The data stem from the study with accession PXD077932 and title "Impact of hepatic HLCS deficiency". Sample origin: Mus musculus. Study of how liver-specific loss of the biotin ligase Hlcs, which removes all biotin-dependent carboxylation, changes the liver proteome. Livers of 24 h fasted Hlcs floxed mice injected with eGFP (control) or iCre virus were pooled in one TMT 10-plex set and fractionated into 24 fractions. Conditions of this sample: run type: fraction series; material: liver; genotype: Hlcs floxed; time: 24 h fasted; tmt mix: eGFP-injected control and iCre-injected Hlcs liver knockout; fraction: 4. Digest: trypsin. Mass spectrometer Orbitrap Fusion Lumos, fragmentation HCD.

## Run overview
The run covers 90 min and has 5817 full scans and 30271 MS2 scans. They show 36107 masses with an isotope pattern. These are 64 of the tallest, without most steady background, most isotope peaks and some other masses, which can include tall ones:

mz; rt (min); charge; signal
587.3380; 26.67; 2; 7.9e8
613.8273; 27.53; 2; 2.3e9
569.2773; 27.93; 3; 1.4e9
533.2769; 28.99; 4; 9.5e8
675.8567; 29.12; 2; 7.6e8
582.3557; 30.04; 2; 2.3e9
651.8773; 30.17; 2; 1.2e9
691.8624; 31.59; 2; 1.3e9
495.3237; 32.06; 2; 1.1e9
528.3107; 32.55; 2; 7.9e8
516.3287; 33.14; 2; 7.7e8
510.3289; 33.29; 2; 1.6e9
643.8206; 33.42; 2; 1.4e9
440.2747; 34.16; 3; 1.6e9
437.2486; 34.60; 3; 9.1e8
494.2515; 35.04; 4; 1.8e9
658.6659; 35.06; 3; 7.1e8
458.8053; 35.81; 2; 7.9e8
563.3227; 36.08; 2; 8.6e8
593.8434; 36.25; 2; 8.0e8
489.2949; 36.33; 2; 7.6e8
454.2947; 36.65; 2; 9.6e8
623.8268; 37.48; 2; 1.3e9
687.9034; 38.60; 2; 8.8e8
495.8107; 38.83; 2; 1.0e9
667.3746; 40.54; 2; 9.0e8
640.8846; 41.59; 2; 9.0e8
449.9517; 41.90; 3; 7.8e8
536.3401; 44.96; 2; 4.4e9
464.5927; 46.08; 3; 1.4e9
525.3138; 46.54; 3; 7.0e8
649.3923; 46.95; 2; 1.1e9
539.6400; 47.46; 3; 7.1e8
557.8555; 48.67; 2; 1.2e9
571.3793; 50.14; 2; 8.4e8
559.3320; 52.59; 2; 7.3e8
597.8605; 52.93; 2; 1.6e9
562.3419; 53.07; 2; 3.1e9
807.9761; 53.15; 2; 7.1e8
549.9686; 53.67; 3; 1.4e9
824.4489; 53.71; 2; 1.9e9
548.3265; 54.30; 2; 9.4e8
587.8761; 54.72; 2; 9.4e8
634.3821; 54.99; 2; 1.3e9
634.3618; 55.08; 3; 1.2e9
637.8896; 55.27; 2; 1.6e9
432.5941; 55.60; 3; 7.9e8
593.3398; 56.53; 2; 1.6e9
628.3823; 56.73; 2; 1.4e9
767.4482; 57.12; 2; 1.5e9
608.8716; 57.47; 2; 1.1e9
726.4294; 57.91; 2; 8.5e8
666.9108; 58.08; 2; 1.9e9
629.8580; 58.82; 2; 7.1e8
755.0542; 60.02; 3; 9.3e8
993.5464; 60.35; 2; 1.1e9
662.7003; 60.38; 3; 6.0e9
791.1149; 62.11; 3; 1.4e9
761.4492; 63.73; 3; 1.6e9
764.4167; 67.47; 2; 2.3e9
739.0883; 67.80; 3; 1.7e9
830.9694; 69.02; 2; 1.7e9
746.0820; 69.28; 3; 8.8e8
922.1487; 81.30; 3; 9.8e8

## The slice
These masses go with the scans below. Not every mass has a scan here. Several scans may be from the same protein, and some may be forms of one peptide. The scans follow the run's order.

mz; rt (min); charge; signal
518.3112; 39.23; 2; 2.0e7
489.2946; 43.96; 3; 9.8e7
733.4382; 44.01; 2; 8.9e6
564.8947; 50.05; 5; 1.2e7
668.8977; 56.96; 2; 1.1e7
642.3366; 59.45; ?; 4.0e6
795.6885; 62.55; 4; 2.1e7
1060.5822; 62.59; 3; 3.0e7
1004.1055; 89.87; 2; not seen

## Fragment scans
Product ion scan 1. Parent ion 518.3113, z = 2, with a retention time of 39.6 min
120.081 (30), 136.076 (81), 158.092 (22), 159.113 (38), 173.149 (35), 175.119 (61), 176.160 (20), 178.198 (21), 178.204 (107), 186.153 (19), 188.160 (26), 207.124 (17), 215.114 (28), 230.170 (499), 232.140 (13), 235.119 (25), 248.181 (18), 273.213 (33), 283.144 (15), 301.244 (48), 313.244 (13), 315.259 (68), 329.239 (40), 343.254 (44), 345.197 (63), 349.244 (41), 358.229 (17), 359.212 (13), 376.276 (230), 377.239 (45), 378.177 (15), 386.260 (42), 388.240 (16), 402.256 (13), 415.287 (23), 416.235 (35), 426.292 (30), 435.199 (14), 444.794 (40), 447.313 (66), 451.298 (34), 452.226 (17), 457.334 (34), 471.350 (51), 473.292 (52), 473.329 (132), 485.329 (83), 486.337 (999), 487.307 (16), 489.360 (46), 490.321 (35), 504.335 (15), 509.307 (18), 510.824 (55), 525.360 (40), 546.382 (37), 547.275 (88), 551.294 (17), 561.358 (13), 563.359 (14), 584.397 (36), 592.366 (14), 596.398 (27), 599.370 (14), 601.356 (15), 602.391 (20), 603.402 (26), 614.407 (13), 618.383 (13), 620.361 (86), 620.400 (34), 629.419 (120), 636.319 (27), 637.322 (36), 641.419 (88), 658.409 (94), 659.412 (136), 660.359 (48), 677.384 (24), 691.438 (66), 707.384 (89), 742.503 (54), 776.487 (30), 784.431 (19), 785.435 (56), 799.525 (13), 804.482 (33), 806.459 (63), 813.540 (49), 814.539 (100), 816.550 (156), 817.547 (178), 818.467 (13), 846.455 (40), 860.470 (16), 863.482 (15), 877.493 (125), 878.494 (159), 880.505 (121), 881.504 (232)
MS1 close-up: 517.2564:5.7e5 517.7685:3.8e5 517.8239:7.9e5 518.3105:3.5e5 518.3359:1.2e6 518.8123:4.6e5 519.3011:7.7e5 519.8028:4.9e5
Best candidate: [TMT6plex]-VGVVGYGR
Certainty: 90%
Interpreted peaks:
* 136.08 = Y immonium
* 158.09 = y1-NH3
* 175.12 = y1
* 215.11 = y2-NH3
* 230.17 = cleaved tag
* 232.14 = y2
* 301.24 = a1
* 329.24 = b1
* 378.18 = y3-NH3
* 386.26 = b2
* 435.20 = y4-NH3
* 452.23 = y4
* 457.33 = a3
* 485.33 = b3
* 509.31 = precursor-H2O++
* 551.29 = y5
* 584.40 = b4
* 641.42 = b5
* 707.38 = y7
* 776.49 = a6
* 804.48 = b6

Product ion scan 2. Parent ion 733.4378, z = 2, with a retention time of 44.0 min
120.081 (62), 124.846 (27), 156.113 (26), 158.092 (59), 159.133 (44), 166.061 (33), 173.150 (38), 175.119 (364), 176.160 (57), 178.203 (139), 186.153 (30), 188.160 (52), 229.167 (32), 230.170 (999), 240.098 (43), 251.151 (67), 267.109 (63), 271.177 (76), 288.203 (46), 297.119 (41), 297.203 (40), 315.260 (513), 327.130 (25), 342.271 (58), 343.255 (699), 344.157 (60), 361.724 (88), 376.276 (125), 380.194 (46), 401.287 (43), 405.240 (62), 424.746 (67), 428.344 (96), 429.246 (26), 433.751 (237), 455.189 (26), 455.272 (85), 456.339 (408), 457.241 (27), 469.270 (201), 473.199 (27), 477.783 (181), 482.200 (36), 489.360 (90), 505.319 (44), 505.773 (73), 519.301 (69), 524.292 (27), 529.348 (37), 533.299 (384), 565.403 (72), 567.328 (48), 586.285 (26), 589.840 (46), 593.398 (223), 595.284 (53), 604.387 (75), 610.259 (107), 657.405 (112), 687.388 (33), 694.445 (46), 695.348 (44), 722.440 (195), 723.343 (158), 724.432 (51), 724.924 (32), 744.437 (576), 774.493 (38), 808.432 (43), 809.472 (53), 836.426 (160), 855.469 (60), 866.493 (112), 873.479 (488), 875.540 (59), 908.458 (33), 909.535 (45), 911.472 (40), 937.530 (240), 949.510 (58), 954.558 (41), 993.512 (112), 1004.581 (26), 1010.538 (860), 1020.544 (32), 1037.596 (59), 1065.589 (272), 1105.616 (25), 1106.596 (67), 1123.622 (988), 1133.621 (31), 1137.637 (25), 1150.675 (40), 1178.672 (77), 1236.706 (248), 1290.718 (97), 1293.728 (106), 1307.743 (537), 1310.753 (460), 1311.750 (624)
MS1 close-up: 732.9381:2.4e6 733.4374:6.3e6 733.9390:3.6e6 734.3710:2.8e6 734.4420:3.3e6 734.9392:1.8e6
Best candidate: [TMT6plex]-IIHESGAQILR
Certainty: 99%
Interpreted peaks:
* 158.09 = y1-NH3
* 175.12 = y1
* 230.17 = cleaved tag
* 251.15 = internal-IH
* 267.11 = internal-HE
* 271.18 = y2-NH3
* 288.20 = y2
* 315.26 = a1
* 343.26 = b1
* 344.16 = internal-SGAQ
* 380.19 = internal-IHE
* 401.29 = y3
* 405.24 = b5++
* 424.75 = b6-H2O++
* 428.34 = a2
* 433.75 = b6++
* 456.34 = b2
* 469.27 = b7++
* 505.77 = y9++
* 524.29 = b8-H2O++
* 529.35 = y4
* 533.30 = b8++
* 565.40 = a3
* 589.84 = b9++
* 593.40 = b3
* 657.41 = y6
* 694.45 = a4
* 722.44 = b4
* 724.43 = precursor-H2O++
* 724.92 = precursor-NH3++
* 744.44 = y7
* 809.47 = b5
* 855.47 = y8-H2O
* 866.49 = b6
* 873.48 = y8
* 909.54 = a7
* 937.53 = b7
* 993.51 = y9-NH3
* 1010.54 = y9
* 1037.60 = a8
* 1065.59 = b8
* 1105.62 = y10-H2O
* 1106.60 = y10-NH3
* 1123.62 = y10
* 1150.68 = a9
* 1178.67 = b9

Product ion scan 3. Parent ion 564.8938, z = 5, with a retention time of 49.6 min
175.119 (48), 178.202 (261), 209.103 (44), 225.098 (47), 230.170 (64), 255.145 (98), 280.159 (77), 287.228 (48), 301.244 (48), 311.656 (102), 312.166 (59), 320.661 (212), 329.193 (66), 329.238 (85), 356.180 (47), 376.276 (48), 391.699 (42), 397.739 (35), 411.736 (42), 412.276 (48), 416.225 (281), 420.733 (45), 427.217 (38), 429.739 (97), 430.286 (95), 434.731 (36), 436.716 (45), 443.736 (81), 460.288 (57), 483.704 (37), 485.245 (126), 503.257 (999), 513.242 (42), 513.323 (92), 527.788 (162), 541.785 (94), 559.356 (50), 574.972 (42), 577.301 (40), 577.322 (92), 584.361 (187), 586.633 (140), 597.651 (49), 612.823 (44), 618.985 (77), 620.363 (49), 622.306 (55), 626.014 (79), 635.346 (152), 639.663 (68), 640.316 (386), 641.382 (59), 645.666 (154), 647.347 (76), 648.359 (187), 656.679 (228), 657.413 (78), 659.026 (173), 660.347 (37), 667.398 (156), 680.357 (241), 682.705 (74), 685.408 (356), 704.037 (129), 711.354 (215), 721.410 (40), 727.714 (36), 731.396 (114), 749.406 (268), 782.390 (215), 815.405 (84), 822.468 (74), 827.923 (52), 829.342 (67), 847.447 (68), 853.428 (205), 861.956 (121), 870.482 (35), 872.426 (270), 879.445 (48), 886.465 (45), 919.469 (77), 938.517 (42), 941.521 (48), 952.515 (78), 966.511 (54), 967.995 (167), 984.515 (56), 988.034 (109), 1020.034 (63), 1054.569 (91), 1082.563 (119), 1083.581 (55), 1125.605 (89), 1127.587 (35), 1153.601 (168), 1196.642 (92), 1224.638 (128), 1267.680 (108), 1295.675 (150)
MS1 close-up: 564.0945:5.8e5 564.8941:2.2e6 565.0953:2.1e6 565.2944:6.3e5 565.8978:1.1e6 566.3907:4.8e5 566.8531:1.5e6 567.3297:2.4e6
Best candidate: [TMT6plex]-VTM[Oxidation]ATHPDGFRLEGPLAAAHSSGPR
Certainty: 99%
Interpreted peaks:
* 175.12 = y1
* 209.10 = internal-AH
* 225.10 = internal-HS
* 230.17 = cleaved tag
* 255.15 = y2-NH3
* 301.24 = a1
* 311.66 = y6-H2O++
* 312.17 = y3-NH3
* 320.66 = y6++
* 329.19 = y3
* 329.24 = b1
* 356.18 = y7++
* 391.70 = y8++
* 412.28 = b2-H2O
* 416.23 = y4
* 427.22 = y9++
* 430.29 = b2
* 434.73 = b6-H2O++
* 443.74 = b6++
* 485.25 = y5-H2O
* 503.26 = y5
* 513.32 = b3-CH4SO
* 574.97 = y17+++
* 577.32 = b3
* 584.36 = b4-CH4SO
* 586.63 = b14+++
* 618.99 = b15+++
* 620.36 = a4
* 622.31 = y6-H2O
* 640.32 = y6
* 645.67 = y19+++
* 648.36 = b4
* 656.68 = b16+++
* 680.36 = b17+++
* 685.41 = b5-CH4SO
* 704.04 = b18+++
* 711.35 = y7
* 721.41 = a5
* 727.71 = b19+++
* 731.40 = b5-H2O
* 749.41 = b5
* 782.39 = y8
* 822.47 = b6-CH4SO
* 853.43 = y9
* 861.96 = y17++
* 879.45 = b14++
* 886.47 = b6
* 919.47 = y18++
* 966.51 = y10
* 968.00 = y19++
* 984.52 = b16++
* 1020.03 = b17++
* 1082.56 = b19-NH3++

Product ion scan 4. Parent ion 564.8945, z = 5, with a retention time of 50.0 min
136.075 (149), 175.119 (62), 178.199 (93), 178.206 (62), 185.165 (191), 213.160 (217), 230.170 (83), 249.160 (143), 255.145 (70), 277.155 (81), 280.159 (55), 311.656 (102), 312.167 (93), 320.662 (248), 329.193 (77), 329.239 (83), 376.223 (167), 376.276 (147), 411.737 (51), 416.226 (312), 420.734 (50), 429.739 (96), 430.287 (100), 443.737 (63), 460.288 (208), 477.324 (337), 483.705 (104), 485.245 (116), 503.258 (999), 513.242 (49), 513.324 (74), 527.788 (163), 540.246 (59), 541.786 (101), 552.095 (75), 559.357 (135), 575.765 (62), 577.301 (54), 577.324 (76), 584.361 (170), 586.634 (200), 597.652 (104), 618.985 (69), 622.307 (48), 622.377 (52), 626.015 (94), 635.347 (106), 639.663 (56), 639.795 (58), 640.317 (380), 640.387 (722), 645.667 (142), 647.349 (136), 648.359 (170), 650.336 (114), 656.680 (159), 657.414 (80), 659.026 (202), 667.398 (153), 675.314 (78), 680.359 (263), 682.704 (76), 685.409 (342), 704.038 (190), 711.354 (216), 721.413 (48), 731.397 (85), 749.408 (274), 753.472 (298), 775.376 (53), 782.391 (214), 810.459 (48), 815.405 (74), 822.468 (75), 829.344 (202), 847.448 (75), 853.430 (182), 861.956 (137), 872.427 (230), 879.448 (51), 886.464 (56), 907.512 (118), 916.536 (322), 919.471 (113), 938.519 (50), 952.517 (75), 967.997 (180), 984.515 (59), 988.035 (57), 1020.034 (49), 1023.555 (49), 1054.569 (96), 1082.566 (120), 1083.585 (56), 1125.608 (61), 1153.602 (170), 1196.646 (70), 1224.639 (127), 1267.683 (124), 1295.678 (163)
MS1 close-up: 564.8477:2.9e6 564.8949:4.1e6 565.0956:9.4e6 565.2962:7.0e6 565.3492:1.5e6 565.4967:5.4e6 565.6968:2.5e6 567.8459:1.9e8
The same precursor as scan 3 and at about the same time. Recurring here: scan 3's y6++, y7, y8, y9, y17++, y18++, y19++ and y19+++.
Best candidate: [TMT6plex]-VTM[Oxidation]ATHPDGFRLEGPLAAAHSSGPR
Certainty: 99%
Interpreted peaks:
* 175.12 = y1
* 230.17 = cleaved tag
* 255.15 = y2-NH3
* 311.66 = y6-H2O++
* 312.17 = y3-NH3
* 320.66 = y6++
* 329.19 = y3
* 329.24 = b1
* 416.23 = y4
* 430.29 = b2
* 443.74 = b6++
* 485.25 = y5-H2O
* 503.26 = y5
* 513.32 = b3-CH4SO
* 552.10 = precursor-CH4SO^5
* 577.32 = b3
* 584.36 = b4-CH4SO
* 586.63 = b14+++
* 618.99 = b15+++
* 622.31 = y6-H2O
* 640.32 = y6
* 645.67 = y19+++
* 648.36 = b4
* 656.68 = b16+++
* 680.36 = b17+++
* 685.41 = b5-CH4SO
* 704.04 = b18+++
* 711.35 = y7
* 721.41 = a5
* 731.40 = b5-H2O
* 749.41 = b5
* 782.39 = y8
* 822.47 = b6-CH4SO
* 853.43 = y9
* 861.96 = y17++
* 879.45 = b14++
* 886.46 = b6
* 919.47 = y18++
* 968.00 = y19++
* 984.52 = b16++
* 1020.03 = b17++
* 1082.57 = b19-NH3++

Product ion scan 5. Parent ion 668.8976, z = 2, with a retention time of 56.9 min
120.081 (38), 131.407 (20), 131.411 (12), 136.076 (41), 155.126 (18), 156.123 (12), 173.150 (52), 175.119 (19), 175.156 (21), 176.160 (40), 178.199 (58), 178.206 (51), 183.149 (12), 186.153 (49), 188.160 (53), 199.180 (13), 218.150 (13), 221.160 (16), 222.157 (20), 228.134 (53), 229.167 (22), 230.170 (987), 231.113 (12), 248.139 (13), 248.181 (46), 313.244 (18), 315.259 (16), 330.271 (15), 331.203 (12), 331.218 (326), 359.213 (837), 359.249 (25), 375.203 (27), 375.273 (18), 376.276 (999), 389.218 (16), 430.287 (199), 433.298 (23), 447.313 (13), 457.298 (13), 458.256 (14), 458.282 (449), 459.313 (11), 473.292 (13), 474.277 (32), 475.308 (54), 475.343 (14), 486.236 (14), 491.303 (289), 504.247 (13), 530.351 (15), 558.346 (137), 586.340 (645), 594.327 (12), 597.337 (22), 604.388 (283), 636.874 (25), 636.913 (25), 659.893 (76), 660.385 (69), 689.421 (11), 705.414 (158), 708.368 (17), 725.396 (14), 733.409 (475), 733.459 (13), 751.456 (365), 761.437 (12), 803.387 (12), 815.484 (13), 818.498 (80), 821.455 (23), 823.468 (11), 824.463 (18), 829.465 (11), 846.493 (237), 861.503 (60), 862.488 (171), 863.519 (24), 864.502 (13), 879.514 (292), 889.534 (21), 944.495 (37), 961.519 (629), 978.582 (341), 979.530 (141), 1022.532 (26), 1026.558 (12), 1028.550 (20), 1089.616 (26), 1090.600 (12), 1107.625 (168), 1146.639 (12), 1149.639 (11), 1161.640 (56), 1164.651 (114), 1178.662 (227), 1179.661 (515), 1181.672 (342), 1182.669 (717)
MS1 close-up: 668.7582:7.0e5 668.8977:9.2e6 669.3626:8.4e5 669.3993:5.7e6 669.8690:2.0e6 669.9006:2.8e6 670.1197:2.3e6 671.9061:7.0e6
Best candidate: [TMT6plex]-EVQFLDK[TMT6plex]
Certainty: 99%
Interpreted peaks:
* 120.08 = F immonium
* 228.13 = internal-VQ
* 230.17 = cleaved tag
* 331.22 = a1
* 359.21 = b1
* 359.25 = y1-NH3
* 375.20 = internal-VQF
* 376.28 = y1
* 389.22 = internal-QFL
* 430.29 = a2
* 458.28 = b2
* 473.29 = y2-H2O
* 474.28 = y2-NH3
* 491.30 = y2
* 504.25 = internal-QFLD
* 558.35 = a3
* 586.34 = b3
* 604.39 = y3
* 659.89 = precursor-H2O++
* 660.39 = precursor-NH3++
* 705.41 = a4
* 733.41 = b4
* 751.46 = y4
* 818.50 = a5
* 829.47 = b5-NH3
* 846.49 = b5
* 861.50 = y5-H2O
* 862.49 = y5-NH3
* 879.51 = y5
* 944.50 = b6-NH3
* 961.52 = b6
* 978.58 = y6

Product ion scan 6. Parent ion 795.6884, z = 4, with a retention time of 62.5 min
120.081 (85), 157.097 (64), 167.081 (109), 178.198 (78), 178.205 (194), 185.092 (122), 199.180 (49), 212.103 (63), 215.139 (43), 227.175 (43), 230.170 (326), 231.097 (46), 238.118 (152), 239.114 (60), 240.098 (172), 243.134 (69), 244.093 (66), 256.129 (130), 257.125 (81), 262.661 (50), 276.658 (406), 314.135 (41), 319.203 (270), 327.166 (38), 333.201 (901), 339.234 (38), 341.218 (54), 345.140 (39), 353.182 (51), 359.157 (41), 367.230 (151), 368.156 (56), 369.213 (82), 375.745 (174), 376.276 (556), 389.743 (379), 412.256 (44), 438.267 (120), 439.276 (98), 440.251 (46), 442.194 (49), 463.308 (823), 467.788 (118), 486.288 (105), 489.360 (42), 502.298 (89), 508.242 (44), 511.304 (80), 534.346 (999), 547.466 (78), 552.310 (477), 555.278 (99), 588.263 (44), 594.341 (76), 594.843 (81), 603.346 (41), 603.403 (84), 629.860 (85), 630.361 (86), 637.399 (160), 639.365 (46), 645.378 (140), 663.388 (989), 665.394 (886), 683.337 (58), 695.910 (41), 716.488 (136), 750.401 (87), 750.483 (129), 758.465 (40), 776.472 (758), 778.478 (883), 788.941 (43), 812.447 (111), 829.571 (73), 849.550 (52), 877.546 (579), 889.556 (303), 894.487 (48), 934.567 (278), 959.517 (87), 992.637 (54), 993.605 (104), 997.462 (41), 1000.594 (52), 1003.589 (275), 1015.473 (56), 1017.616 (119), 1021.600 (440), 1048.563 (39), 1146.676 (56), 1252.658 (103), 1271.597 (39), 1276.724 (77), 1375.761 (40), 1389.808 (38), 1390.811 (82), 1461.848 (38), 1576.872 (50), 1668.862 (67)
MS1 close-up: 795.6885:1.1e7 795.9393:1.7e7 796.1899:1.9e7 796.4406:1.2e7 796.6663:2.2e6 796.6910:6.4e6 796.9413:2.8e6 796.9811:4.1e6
Best candidate: [TMT6plex]-HANLLVGSPSALADQTTEQQLLEASK[TMT6plex]
Certainty: 99%
Interpreted peaks:
* 157.10 = internal-VG
* 167.08 = internal-SP-H2O
* 185.09 = internal-SP
* 199.18 = internal-LL-CO
* 215.14 = internal-LE-CO
* 227.18 = internal-LL
* 230.17 = cleaved tag
* 231.10 = internal-TE
* 238.12 = internal-PSA-H2O
* 243.13 = internal-LE
* 244.09 = internal-DQ
* 256.13 = internal-PSA
* 257.13 = internal-QQ
* 276.66 = b3++
* 333.20 = b4++
* 339.23 = a1
* 341.22 = internal-NLL
* 345.14 = internal-DQT
* 359.16 = internal-TEQ
* 367.23 = b1
* 369.21 = internal-PSAL
* 376.28 = y1
* 389.74 = b5++
* 412.26 = internal-ANLL
* 438.27 = b2
* 439.28 = b6++
* 440.25 = internal-PSALA
* 463.31 = y2
* 467.79 = b7++
* 502.30 = b8-H2O++
* 511.30 = b8++
* 534.35 = y3
* 552.31 = b3
* 555.28 = internal-PSALAD
* 594.34 = b10-H2O++
* 594.84 = b10-H2O++ iso1
* 603.35 = b10++
* 629.86 = b11-H2O++
* 630.36 = b11-H2O++ iso1
* 637.40 = a4
* 645.38 = y4-H2O
* 663.39 = y4
* 665.39 = b4
* 750.48 = a5
* 758.47 = y5-H2O
* 776.47 = y5
* 778.48 = b5
* 849.55 = a6
* 877.55 = b6
* 889.56 = y6
* 894.49 = b16-NH3++
* 934.57 = b7
* 993.61 = a8
* 1000.59 = y7-NH3
* 1003.59 = b8-H2O
* 1017.62 = y7
* 1021.60 = b8
* 1276.72 = b11
* 1375.76 = y10
* 1389.81 = b12

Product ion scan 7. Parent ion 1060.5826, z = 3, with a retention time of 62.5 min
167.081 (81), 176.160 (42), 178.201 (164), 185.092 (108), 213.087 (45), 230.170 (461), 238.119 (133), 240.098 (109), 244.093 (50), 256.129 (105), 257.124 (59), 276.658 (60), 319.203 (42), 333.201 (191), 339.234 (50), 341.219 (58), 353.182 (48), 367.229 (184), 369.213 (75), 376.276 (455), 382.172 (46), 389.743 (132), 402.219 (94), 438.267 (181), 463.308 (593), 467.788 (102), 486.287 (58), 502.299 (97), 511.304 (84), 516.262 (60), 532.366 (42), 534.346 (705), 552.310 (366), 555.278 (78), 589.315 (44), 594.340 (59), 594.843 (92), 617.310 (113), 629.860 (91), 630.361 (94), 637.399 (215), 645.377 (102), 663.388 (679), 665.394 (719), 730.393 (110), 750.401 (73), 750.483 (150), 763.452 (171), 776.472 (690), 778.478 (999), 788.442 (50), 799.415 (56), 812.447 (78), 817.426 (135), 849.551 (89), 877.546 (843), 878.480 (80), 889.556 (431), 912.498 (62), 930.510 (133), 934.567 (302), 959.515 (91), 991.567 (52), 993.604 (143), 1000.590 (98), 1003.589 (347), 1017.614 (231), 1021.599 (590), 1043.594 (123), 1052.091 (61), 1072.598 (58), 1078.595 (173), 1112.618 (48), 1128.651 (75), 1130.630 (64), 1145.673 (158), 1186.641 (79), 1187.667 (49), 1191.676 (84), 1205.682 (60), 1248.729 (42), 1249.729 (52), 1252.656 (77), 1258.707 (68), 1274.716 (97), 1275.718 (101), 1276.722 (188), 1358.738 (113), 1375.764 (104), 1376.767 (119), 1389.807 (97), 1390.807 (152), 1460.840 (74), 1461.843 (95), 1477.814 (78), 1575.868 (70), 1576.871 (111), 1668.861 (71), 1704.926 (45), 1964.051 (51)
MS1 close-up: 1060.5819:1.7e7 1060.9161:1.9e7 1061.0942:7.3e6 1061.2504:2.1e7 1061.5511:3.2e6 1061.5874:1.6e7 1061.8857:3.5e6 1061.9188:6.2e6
The same neutral mass as scan 6, in a different charge state and at about the same time. Recurring here: scan 6's y1, y2, y3, y4, y5, y6, y7 and y10.
Best candidate: [TMT6plex]-HANLLVGSPSALADQTTEQQLLEASK[TMT6plex]
Certainty: 99%
Interpreted peaks:
* 167.08 = internal-SP-H2O
* 185.09 = internal-SP
* 230.17 = cleaved tag
* 238.12 = internal-PSA-H2O
* 244.09 = internal-DQ
* 256.13 = internal-PSA
* 257.12 = internal-QQ
* 276.66 = b3++
* 333.20 = b4++
* 339.23 = a1
* 341.22 = internal-NLL
* 367.23 = b1
* 369.21 = internal-PSAL
* 376.28 = y1
* 389.74 = b5++
* 438.27 = b2
* 463.31 = y2
* 467.79 = b7++
* 502.30 = b8-H2O++
* 511.30 = b8++
* 534.35 = y3
* 552.31 = b3
* 555.28 = internal-PSALAD
* 594.34 = b10-H2O++
* 629.86 = b11-H2O++
* 630.36 = b11-H2O++ iso1
* 637.40 = a4
* 645.38 = y4-H2O
* 663.39 = y4
* 665.39 = b4
* 730.39 = y11-NH3++
* 750.48 = a5
* 776.47 = y5
* 778.48 = b5
* 788.44 = b14++
* 849.55 = a6
* 877.55 = b6
* 889.56 = y6
* 934.57 = b7
* 993.60 = a8
* 1000.59 = y7-NH3
* 1003.59 = b8-H2O
* 1017.61 = y7
* 1021.60 = b8
* 1128.65 = y8-NH3
* 1145.67 = y8
* 1187.67 = b10-H2O
* 1205.68 = b10
* 1248.73 = a11
* 1249.73 = a11 iso1
* 1258.71 = b11-H2O
* 1274.72 = y9
* 1275.72 = y9 iso1
* 1276.72 = b11
* 1358.74 = y10-NH3
* 1375.76 = y10
* 1376.77 = y10 iso1
* 1389.81 = b12
* 1390.81 = b12 iso1
* 1460.84 = b13
* 1461.84 = b13 iso1
* 1575.87 = b14
* 1576.87 = b14 iso1

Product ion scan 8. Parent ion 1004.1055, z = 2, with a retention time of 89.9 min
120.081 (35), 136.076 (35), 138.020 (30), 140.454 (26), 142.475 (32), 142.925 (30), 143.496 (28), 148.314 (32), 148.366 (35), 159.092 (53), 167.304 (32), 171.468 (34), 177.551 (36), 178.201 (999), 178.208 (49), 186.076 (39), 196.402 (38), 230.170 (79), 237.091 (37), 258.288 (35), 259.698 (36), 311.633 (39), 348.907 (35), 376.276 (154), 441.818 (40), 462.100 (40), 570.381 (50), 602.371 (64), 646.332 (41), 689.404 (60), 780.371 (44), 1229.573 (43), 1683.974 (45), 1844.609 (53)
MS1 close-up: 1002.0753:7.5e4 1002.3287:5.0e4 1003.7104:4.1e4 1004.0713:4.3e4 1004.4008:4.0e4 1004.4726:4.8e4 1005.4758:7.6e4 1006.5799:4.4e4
Best candidate: unassigned

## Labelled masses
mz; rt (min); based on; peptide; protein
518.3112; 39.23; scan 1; [TMT6plex]-VGVVGYGR; Aspdh
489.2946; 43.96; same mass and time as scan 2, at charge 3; [TMT6plex]-IIHESGAQILR; Aspdh
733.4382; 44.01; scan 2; [TMT6plex]-IIHESGAQILR; Aspdh
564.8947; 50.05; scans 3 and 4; [TMT6plex]-VTM[Oxidation]ATHPDGFRLEGPLAAAHSSGPR; Aspdh
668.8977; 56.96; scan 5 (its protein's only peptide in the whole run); [TMT6plex]-EVQFLDK[TMT6plex]; Fgl1 (rests on one peptide)
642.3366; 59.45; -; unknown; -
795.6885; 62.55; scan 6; [TMT6plex]-HANLLVGSPSALADQTTEQQLLEASK[TMT6plex]; Aspdh
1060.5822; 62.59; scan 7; [TMT6plex]-HANLLVGSPSALADQTTEQQLLEASK[TMT6plex]; Aspdh
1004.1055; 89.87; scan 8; unknown; -

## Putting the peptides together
- Scans 1, 2, 3, 4, 6 and 7: 4 peptides of Aspartate dehydrogenase domain-containing protein (Aspdh, Q9DCQ2). These scans cover residues 13-20, 83-119 and 152-176 of its 287 residues.